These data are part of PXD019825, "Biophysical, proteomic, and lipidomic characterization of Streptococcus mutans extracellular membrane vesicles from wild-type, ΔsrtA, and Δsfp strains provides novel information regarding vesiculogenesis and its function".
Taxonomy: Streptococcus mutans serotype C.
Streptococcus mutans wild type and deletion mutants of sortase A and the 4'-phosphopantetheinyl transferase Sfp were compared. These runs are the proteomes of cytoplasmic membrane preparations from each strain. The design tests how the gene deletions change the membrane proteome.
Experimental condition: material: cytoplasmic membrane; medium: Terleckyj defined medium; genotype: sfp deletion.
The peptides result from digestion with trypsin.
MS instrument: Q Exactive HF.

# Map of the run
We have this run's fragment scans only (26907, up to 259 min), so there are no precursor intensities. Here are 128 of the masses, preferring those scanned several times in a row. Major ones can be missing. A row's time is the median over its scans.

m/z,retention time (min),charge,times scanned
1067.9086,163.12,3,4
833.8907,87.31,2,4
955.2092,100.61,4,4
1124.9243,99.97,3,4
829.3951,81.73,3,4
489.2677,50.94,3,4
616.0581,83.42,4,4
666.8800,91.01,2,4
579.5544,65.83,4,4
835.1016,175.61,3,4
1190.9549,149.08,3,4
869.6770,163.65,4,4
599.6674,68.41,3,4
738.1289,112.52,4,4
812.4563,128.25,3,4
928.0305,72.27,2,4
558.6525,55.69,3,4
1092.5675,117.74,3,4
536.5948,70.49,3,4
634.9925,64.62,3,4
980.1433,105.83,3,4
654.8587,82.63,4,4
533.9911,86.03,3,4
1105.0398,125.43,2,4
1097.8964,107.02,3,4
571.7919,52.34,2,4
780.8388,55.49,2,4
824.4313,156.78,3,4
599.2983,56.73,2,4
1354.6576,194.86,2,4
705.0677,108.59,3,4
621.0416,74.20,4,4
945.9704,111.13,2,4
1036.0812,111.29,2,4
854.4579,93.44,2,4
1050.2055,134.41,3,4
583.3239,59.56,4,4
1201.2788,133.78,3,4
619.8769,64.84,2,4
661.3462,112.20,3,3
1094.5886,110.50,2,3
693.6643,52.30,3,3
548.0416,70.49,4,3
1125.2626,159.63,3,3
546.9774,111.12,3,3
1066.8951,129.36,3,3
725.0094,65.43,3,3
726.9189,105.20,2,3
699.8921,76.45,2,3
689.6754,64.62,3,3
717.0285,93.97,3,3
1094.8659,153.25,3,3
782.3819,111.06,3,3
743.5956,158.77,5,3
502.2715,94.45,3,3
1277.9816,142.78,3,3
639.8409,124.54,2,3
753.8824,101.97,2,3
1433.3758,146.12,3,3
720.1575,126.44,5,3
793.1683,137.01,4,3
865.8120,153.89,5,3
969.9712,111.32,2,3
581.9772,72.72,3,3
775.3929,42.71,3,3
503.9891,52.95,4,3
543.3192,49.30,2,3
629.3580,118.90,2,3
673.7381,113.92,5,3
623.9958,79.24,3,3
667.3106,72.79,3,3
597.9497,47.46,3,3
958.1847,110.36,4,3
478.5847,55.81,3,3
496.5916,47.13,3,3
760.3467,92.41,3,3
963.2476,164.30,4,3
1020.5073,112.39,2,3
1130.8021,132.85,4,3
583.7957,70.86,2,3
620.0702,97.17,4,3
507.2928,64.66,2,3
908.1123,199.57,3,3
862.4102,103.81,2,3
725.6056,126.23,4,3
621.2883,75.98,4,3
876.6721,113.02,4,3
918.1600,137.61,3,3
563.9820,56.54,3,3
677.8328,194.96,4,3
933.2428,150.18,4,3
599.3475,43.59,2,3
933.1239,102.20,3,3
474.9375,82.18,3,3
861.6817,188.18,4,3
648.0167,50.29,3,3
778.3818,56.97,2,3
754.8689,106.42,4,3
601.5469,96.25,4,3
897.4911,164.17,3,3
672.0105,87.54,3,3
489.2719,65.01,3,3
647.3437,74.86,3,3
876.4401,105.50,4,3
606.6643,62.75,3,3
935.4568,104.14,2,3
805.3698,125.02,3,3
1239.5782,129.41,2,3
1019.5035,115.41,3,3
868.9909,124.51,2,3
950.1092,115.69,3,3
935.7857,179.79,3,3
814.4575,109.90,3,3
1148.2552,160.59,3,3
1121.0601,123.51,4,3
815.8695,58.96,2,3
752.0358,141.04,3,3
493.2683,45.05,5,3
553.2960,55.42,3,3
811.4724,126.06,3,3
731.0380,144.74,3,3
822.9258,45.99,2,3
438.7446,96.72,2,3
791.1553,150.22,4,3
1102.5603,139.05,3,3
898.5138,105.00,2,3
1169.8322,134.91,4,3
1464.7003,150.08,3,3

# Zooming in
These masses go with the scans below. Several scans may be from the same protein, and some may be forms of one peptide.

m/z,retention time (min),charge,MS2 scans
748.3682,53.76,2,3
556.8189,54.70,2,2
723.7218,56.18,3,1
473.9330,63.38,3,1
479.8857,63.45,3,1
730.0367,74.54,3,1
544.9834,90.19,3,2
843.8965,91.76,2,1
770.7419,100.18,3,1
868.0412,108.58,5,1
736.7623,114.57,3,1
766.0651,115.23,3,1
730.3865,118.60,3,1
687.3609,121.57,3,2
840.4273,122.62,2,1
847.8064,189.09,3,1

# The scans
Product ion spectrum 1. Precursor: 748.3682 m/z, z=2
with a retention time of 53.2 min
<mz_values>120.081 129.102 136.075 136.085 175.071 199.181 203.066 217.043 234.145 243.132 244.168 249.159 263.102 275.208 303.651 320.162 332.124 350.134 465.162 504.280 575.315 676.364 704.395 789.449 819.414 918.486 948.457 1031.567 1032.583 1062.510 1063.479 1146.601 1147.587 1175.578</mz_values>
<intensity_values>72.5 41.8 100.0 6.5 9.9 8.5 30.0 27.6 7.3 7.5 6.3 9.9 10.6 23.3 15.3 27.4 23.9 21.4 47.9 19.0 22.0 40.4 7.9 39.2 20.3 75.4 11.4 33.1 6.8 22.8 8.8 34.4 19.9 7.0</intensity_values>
Peptide call: DSFDIELTAGGDKK 99%
From: Large ribosomal subunit protein bL12 (rplL, Q8DUG9)
What each peak is: 120.081 = immonium F | 129.102 = y1-H2O+ | 175.071 = a2+ | 203.066 = b2+ | 243.132 = internal-IE | 263.102 = internal-FD | 275.208 = y2+ | 332.124 = b3-H2O+ | 350.134 = b3+ | 465.162 = b4+ | 504.280 = y5+ | 575.315 = y6+ | 676.364 = y7+ | 789.449 = y8+ | 918.486 = y9+ | 1031.567 = y10+ | 1146.601 = y11+

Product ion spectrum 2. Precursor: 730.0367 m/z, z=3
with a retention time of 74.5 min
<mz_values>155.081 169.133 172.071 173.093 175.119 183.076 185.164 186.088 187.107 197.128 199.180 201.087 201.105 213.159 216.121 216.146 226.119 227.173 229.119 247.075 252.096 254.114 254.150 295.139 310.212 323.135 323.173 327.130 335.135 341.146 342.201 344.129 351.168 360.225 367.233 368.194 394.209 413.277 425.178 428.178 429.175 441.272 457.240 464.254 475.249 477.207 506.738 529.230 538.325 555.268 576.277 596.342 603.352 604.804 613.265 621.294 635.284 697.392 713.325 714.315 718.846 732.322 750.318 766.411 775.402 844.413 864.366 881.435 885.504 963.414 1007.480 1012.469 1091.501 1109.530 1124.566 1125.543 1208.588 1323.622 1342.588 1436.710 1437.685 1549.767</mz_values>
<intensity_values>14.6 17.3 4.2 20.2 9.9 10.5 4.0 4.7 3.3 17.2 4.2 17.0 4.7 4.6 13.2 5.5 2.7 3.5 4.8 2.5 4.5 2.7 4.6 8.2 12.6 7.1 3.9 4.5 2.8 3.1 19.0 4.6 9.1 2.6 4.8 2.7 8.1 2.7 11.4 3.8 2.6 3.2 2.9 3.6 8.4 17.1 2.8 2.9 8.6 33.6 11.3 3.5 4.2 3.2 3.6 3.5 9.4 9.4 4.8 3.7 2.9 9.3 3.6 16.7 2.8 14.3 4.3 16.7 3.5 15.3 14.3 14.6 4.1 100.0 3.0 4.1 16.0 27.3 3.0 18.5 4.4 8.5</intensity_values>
Peptide call: EAANGPVLIDVPMDYKDNVK 99%
From: Alpha-acetolactate synthase (alsS, Q8DTA6)
What each peak is: 155.081 = internal-GP | 169.133 = internal-PV-CO | 172.071 = internal-NG | 173.093 = a2+ | 183.076 = b2-H2O+ | 185.164 = internal-VL-CO | 186.088 = internal-AN | 197.128 = internal-PV | 199.180 = internal-LI-CO | 201.087 = b2+ | 213.159 = internal-VL | 227.173 = internal-LI | 229.119 = internal-ID | 247.075 = internal-MD | 254.114 = b3-H2O+ | 254.150 = internal-GPV | 310.212 = internal-PVL | 342.201 = internal-LID | 344.129 = internal-PMD | 360.225 = y3+ | 367.233 = internal-GPVL | 368.194 = internal-NGPV | 425.178 = b5-H2O+ | 441.272 = internal-VLID | 457.240 = y4-H2O+ | 475.249 = y4+ | 506.738 = y8++ | 538.325 = internal-PVLID | 555.268 = y9++ | 603.352 = y5+ | 604.804 = y10++ | 621.294 = b7-H2O+ | 635.284 = internal-PMDYK | 718.846 = y12++ | 766.411 = y6+ | 775.402 = y13++ | 881.435 = y7+ | 1012.469 = y8+ | 1091.501 = y9-H2O+ | 1109.530 = y9+ | 1208.588 = y10+ | 1323.622 = y11+ | 1436.710 = y12+ | 1549.767 = y13+

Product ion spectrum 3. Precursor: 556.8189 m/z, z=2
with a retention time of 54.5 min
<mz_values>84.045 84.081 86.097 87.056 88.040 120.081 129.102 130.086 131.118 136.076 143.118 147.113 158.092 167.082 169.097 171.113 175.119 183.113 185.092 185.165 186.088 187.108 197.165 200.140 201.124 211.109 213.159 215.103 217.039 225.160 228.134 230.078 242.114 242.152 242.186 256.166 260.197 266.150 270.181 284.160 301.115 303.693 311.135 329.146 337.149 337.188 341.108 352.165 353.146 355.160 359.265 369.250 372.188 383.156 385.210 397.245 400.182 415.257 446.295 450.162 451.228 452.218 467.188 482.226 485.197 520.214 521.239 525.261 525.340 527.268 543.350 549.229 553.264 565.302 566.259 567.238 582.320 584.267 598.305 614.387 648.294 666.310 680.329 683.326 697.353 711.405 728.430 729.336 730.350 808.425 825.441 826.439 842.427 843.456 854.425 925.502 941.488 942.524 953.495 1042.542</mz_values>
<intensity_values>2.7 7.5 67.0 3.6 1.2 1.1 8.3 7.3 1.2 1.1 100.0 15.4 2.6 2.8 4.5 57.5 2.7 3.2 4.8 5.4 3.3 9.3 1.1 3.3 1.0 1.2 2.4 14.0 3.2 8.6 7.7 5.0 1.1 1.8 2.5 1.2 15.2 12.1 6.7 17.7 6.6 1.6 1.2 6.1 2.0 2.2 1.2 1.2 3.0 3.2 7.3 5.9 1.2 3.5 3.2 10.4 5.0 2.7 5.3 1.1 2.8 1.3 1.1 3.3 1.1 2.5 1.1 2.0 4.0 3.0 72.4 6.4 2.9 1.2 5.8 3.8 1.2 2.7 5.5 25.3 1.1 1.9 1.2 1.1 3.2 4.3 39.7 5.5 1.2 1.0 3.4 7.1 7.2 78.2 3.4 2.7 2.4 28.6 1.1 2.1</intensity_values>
Peptide call: GLVDNAPSVLK 99%
From: Large ribosomal subunit protein bL12 (rplL, Q8DUG9)
What each peak is: 84.081 = immonium K-NH3 | 86.097 = immonium L/I | 87.056 = immonium N | 88.040 = immonium D | 129.102 = y1-H2O+ | 130.086 = y1-NH3+ | 143.118 = a2+ | 147.113 = y1+ | 158.092 = internal-NA-CO | 167.082 = internal-PS-H2O | 169.097 = internal-AP | 171.113 = b2+ | 185.092 = internal-PS | 185.165 = internal-LV-CO | 186.088 = internal-NA | 187.108 = internal-SV | 213.159 = internal-LV | 215.103 = internal-VD | 230.078 = internal-DN | 242.186 = a3+ | 260.197 = y2+ | 266.150 = internal-PSV-H2O | 270.181 = b3+ | 284.160 = internal-PSV | 301.115 = internal-DNA | 329.146 = internal-VDN | 359.265 = y3+ | 385.210 = b4+ | 397.245 = internal-PSVL | 400.182 = internal-VDNA | 446.295 = y4+ | 482.226 = b5-NH3+ | 525.340 = y5-H2O+ | 543.350 = y5+ | 553.264 = b6-NH3+ | 614.387 = y6+ | 711.405 = y7-NH3+ | 728.430 = y7+ | 825.441 = y8-H2O+ | 843.456 = y8+ | 925.502 = y9-NH3+ | 942.524 = y9+
Further peaks fit a co-eluting peptide: INLQGTTVLMATHNR, charge 3, m/z 556.97; its peaks: 175.119 = y1+ | 228.134 = b2+ | 527.268 = y4+ | 598.305 = y5+ | 842.427 = y7+ | 1042.542 = y9+

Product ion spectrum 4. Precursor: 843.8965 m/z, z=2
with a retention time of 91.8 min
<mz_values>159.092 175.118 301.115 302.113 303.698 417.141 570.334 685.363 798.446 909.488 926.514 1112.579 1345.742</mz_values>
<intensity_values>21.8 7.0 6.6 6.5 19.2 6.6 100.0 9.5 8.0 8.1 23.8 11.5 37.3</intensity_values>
Peptide call: ASDWDWQIDPQGLR 90%
From: 6-phospho-beta-glucosidase (IGS65_000735, A0AAX1K2V6)
What each peak is: 159.092 = immonium W | 175.118 = y1+ | 302.113 = internal-DW | 417.141 = internal-DWD | 570.334 = y5+ | 685.363 = y6+ | 798.446 = y7+ | 909.488 = y8-NH3+ | 926.514 = y8+ | 1112.579 = y9+

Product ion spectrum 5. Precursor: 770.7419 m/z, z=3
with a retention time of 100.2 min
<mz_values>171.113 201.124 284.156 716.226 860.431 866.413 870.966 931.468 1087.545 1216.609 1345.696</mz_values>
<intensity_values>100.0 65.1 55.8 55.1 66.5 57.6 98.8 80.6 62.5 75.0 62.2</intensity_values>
Peptide call: GLVDNAPSVLKEGVAAAEAEELK 90%
From: Large ribosomal subunit protein bL12 (rplL, Q8DUG9)
What each peak is: 171.113 = b2+ | 860.431 = y8+ | 870.966 = y17++ | 931.468 = y9+ | 1087.545 = y11+ | 1216.609 = y12+

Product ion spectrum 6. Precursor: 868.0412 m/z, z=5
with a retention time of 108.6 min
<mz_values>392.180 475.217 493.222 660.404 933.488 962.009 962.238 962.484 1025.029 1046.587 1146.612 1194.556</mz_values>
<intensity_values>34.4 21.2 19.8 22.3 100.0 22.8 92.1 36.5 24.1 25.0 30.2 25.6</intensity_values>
Peptide call: DYITPEVEQDKDLIGDLTNKDVLHLQC(cam)HLGTDTISLAR 60%; alternatively none of these 40%
From: Methyltransferase domain-containing protein (SMU_1612c, Q8DSZ1), if the peptide is right
What each peak is: 392.180 = b3+ | 475.217 = b4-H2O+ | 493.222 = b4+ | 660.404 = y6+ | 933.488 = y9+ | 1025.029 = y18++ | 1046.587 = y10+

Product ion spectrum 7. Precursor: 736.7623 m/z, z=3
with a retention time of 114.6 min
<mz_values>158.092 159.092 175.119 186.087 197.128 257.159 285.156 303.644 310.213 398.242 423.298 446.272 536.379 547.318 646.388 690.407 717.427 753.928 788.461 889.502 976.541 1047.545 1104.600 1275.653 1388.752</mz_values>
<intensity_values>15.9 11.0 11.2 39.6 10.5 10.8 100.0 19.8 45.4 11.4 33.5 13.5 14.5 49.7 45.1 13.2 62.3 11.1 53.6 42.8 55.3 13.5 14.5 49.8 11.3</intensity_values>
Peptide call: NAVLPVLLLGNGASTAAVTASIR 99%
From: Alpha-acetolactate synthase (alsS, Q8DTA6)
What each peak is: 158.092 = a2+ | 175.119 = y1+ | 186.087 = b2+ | 197.128 = internal-PV | 257.159 = a3+ | 285.156 = b3+ | 310.213 = internal-VLP | 398.242 = b4+ | 423.298 = internal-LPVL | 446.272 = y4+ | 536.379 = internal-PVLLL | 547.318 = y5+ | 646.388 = y6+ | 717.427 = y7+ | 788.461 = y8+ | 889.502 = y9+ | 976.541 = y10+ | 1104.600 = y12+ | 1275.653 = y14+ | 1388.752 = y15+

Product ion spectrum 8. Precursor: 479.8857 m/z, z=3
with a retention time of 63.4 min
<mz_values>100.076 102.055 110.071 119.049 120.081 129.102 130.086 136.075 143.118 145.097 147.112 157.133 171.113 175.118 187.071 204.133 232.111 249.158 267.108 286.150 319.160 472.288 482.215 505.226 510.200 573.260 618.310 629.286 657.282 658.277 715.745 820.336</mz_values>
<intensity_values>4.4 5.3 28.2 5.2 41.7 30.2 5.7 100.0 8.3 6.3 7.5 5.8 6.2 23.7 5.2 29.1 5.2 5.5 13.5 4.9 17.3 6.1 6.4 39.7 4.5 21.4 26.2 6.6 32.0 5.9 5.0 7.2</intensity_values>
Peptide call: HEGWFYLGEDGK 99%
From: Glucan-binding protein A (gbpA, A0A060N4E7)
What each peak is: 102.055 = immonium E | 110.071 = immonium H | 120.081 = immonium F | 129.102 = y1-H2O+ | 130.086 = y1-NH3+ | 136.075 = immonium Y | 143.118 = internal-LG-CO | 147.112 = y1+ | 171.113 = internal-LG | 187.071 = internal-EG | 204.133 = y2+ | 267.108 = b2+ | 319.160 = y3+ | 482.215 = a4+ | 505.226 = y5+ | 510.200 = b4+ | 618.310 = y6+ | 657.282 = b5+ | 820.336 = b6+

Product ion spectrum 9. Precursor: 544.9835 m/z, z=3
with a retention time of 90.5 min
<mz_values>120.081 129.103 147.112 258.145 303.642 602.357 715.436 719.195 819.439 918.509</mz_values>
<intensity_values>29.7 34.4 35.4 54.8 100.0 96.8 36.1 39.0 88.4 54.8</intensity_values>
Peptide call: SGLVHPLDVIDVLQK 90%
From: Alpha-acetolactate synthase (alsS, Q8DTA6)
What each peak is: 129.103 = y1-H2O+ | 147.112 = y1+ | 258.145 = b3+ | 602.357 = y5+ | 715.436 = y6+ | 819.439 = b8+ | 918.509 = b9+

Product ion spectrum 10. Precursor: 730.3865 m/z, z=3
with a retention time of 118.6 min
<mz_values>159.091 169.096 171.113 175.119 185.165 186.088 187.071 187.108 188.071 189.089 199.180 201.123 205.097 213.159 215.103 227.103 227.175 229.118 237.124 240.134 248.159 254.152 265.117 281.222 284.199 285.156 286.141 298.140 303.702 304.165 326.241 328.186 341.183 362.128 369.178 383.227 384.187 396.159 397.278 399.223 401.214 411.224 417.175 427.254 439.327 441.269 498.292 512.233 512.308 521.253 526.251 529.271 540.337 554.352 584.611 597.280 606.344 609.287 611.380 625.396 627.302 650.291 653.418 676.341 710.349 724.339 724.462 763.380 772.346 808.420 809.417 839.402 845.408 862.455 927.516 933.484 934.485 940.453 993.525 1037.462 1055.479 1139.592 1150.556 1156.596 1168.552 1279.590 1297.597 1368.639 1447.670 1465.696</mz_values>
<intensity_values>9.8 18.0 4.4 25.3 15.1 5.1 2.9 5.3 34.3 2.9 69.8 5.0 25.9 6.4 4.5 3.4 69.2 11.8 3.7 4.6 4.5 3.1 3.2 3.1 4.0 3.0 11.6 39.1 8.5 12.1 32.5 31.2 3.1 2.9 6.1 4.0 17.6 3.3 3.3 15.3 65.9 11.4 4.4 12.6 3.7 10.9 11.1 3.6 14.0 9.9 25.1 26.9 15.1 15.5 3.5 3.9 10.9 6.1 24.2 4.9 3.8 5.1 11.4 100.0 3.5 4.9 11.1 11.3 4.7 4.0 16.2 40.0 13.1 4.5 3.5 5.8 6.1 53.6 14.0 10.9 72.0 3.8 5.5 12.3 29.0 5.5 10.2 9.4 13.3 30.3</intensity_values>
Peptide call: IIVIDVAPAEIDTYFQPER 99%
From: Alpha-acetolactate synthase (alsS, Q8DTA6)
What each peak is: 169.096 = internal-AP | 171.113 = internal-VA | 175.119 = y1+ | 185.165 = internal-IV-CO | 187.108 = internal-DV-CO | 199.180 = a2+ | 201.123 = internal-ID-CO | 213.159 = internal-IV | 215.103 = internal-DV | 227.103 = internal-PE | 227.175 = b2+ | 229.118 = internal-ID | 237.124 = internal-TY-CO | 240.134 = internal-APA | 265.117 = internal-TY | 286.141 = internal-DVA | 298.140 = internal-PAE | 304.165 = y2+ | 326.241 = b3+ | 328.186 = internal-VID | 369.178 = internal-APAE | 384.187 = y3-NH3+ | 399.223 = internal-IDVA | 401.214 = y3+ | 411.224 = internal-PAEI | 427.254 = internal-VIDV | 439.327 = b4+ | 441.269 = internal-IVID | 526.251 = internal-PAEID | 529.271 = y4+ | 554.352 = b5+ | 653.418 = b6+ | 676.341 = y5+ | 724.339 = y12-H2O++ | 724.462 = b7+ | 839.402 = y6+ | 940.453 = y7+ | 1037.462 = y8-H2O+ | 1055.479 = y8+ | 1150.556 = y9-H2O+ | 1168.552 = y9+ | 1279.590 = y10-H2O+ | 1297.597 = y10+ | 1368.639 = y11+ | 1447.670 = y12-H2O+ | 1465.696 = y12+
Further peaks fit a co-eluting peptide: IIGIDLGTTNSAVAVLEGTESK, charge 3, m/z 730.06; its peaks: 284.199 = b3+ | 397.278 = b4+ | 512.308 = b5+ | 521.253 = y5+ | 763.380 = y7+ | 862.455 = y8+ | 933.484 = y9+

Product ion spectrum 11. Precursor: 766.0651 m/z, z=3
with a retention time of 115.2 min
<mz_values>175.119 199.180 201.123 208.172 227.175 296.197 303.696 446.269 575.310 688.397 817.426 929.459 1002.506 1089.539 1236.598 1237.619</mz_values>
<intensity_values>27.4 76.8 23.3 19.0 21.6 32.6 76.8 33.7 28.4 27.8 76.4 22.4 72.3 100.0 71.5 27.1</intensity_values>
Peptide call: IISISGDGGFLFSGQELETAVR 90%
From: Alpha-acetolactate synthase (alsS, Q8DTA6)
What each peak is: 175.119 = y1+ | 199.180 = a2+ | 201.123 = internal-IS | 227.175 = b2+ | 296.197 = b3-H2O+ | 446.269 = y4+ | 575.310 = y5+ | 688.397 = y6+ | 817.426 = y7+ | 929.459 = b10-H2O+ | 1002.506 = y9+ | 1089.539 = y10+ | 1236.598 = y11+

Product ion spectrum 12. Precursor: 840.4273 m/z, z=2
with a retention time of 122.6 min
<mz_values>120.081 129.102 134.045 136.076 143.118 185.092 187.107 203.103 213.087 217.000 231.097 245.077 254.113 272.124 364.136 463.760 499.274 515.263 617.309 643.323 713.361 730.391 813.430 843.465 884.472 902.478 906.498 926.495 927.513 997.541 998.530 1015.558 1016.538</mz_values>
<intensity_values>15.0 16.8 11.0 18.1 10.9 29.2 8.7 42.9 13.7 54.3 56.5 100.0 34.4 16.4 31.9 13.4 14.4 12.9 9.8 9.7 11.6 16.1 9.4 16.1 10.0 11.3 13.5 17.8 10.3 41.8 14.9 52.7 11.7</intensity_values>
Peptide call: no confident match

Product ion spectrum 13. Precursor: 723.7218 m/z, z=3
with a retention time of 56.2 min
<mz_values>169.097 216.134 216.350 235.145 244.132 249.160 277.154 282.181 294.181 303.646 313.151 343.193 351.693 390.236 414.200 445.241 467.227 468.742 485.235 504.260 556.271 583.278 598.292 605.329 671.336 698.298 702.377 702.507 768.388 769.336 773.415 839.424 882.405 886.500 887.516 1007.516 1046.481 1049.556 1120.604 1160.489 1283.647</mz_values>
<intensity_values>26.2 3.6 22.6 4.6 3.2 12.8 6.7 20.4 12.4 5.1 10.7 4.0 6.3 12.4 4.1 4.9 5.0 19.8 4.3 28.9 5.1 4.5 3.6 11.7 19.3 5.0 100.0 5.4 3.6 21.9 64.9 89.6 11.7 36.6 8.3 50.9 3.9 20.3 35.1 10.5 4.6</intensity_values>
Peptide call: AGIEKGDPAPALYLAPSQTAAK 99%
From: Bifunctional ligase/repressor BirA (birA, Q8DT18)
What each peak is: 169.097 = internal-PA | 244.132 = internal-TAA | 249.160 = internal-LY-CO | 277.154 = internal-LY | 282.181 = internal-PAL | 313.151 = internal-PSQ | 351.693 = y7++ | 390.236 = y4+ | 414.200 = internal-PSQT | 445.241 = internal-PALY | 468.742 = b10++ | 485.235 = internal-PSQTA | 504.260 = b11++ | 556.271 = internal-PSQTAA | 605.329 = y6+ | 671.336 = b7+ | 702.377 = y7+ | 768.388 = b8+ | 773.415 = y8+ | 839.424 = b9+ | 886.500 = y9+ | 1007.516 = b11+ | 1049.556 = y10+ | 1120.604 = b12+

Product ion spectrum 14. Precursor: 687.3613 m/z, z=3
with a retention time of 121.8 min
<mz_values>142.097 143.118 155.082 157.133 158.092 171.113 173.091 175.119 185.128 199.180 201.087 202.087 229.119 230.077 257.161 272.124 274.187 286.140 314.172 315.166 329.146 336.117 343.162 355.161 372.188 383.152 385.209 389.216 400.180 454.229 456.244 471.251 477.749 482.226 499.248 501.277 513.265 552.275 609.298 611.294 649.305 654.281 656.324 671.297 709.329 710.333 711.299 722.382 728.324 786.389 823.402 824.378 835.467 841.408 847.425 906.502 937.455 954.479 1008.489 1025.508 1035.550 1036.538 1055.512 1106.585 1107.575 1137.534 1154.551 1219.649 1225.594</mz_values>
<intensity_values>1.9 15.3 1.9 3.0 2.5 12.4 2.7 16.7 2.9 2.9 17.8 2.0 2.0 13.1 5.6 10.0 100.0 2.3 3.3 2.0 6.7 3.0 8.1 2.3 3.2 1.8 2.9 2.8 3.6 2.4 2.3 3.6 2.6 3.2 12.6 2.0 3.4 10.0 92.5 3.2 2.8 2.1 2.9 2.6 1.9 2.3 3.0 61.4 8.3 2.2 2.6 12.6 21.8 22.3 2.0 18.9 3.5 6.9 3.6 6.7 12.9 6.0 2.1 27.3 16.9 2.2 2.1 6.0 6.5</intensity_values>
Peptide call: unknown

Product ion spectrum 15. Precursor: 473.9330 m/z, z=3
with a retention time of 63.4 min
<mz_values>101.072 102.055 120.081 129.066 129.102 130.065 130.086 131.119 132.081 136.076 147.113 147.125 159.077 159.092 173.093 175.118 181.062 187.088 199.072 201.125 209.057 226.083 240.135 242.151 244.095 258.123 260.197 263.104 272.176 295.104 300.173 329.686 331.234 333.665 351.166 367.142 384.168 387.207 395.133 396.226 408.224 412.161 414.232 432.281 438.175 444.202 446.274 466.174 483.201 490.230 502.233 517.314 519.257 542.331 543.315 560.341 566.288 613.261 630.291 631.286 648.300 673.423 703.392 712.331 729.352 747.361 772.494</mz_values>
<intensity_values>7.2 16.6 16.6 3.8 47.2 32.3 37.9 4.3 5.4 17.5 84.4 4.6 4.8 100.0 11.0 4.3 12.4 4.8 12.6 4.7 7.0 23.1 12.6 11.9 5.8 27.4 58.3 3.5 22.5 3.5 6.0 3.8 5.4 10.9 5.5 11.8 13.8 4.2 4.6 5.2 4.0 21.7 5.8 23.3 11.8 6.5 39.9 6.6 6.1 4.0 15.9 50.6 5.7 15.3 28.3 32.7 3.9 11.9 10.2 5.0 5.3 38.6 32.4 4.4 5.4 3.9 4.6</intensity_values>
Peptide call: EKFDQVLQTALK 99%
From: Alpha-acetolactate synthase (alsS, Q8DTA6)
What each peak is: 101.072 = immonium Q | 102.055 = a1+ | 120.081 = immonium F | 129.102 = y1-H2O+ | 130.086 = y1-NH3+ | 147.113 = y1+ | 240.135 = b2-H2O+ | 260.197 = y2+ | 331.234 = y3+ | 414.232 = internal-LQTA | 432.281 = y4+ | 490.230 = internal-FDQV | 502.233 = b4-H2O+ | 519.257 = internal-KFDQ | 542.331 = y5-H2O+ | 543.315 = y5-NH3+ | 560.341 = y5+ | 630.291 = b5-H2O+ | 648.300 = b5+ | 673.423 = y6+ | 729.352 = b6-H2O+ | 747.361 = b6+ | 772.494 = y7+

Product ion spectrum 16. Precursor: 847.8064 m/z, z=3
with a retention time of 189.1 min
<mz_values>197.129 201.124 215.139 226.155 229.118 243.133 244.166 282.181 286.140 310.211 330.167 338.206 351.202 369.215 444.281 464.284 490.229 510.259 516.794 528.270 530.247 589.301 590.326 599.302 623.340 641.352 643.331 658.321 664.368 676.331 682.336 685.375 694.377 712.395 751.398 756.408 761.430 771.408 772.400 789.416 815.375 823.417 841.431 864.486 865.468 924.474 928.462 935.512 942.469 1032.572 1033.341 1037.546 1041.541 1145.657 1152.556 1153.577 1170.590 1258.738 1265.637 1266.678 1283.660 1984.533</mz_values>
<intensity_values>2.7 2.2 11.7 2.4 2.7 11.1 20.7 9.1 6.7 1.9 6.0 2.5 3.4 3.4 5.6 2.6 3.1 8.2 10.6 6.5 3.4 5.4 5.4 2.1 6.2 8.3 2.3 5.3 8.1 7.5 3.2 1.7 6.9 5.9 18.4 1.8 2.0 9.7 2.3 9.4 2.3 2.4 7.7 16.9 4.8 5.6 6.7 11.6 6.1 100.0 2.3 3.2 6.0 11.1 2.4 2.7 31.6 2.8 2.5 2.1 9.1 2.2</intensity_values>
Peptide call: ELIGDIAETLDLLLPAISGYSLPK 99%
From: Alpha-acetolactate synthase (alsS, Q8DTA6)
What each peak is: 201.124 = internal-IS | 215.139 = a2+ | 226.155 = y2-H2O+ | 229.118 = internal-DI | 243.133 = b2+ | 244.166 = y2+ | 282.181 = internal-LPA | 286.140 = internal-IGD | 330.167 = internal-TLD | 338.206 = b3-H2O+ | 369.215 = internal-PAIS | 444.281 = y4+ | 510.259 = b5-H2O+ | 516.794 = y10++ | 528.270 = b5+ | 589.301 = internal-PAISGY | 590.326 = y5-NH3+ | 623.340 = b6-H2O+ | 641.352 = b6+ | 664.368 = y6+ | 694.377 = b7-H2O+ | 712.395 = b7+ | 751.398 = y7+ | 823.417 = b8-H2O+ | 841.431 = b8+ | 864.486 = y8+ | 924.474 = b9-H2O+ | 935.512 = y9+ | 942.469 = b9+ | 1032.572 = y10+ | 1037.546 = b10-H2O+ | 1145.657 = y11+ | 1170.590 = b11+ | 1258.738 = y12+ | 1283.660 = b12+

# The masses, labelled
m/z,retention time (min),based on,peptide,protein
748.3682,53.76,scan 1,DSFDIELTAGGDKK,rplL
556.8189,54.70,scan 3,GLVDNAPSVLK,rplL
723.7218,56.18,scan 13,AGIEKGDPAPALYLAPSQTAAK,birA
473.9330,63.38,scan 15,EKFDQVLQTALK,alsS
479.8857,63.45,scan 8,HEGWFYLGEDGK,gbpA
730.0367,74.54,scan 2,EAANGPVLIDVPMDYKDNVK,alsS
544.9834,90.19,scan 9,SGLVHPLDVIDVLQK,alsS
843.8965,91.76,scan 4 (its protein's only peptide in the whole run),ASDWDWQIDPQGLR,6-phospho-beta-glucosidase (A0AAX1K2V6) (rests on one peptide)
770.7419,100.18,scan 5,GLVDNAPSVLKEGVAAAEAEELK,rplL
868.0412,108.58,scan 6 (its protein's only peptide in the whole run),DYITPEVEQDKDLIGDLTNKDVLHLQC(cam)HLGTDTISLAR (uncertain),"Methyltransferase domain-containing protein (Q8DSZ1), if the peptide is right (rests on one peptide)"
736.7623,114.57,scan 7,NAVLPVLLLGNGASTAAVTASIR,alsS
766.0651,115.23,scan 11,IISISGDGGFLFSGQELETAVR,alsS
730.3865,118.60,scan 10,IIVIDVAPAEIDTYFQPER,alsS
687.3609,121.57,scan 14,unknown,-
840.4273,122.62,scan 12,unknown,-
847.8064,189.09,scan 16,ELIGDIAETLDLLLPAISGYSLPK,alsS

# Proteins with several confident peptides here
- Scans 1, 3 and 5: 3 peptides of Large ribosomal subunit protein bL12 (rplL, Q8DUG9). These scans cover residues 54-67 and 87-109 of its 122 residues.
- Scans 2, 7, 9, 10, 11, 15 and 16: 7 peptides of Alpha-acetolactate synthase (alsS, Q8DTA6). These scans cover residues 203-225, 299-341, 366-380, 439-460 and 517-548 of its 559 residues.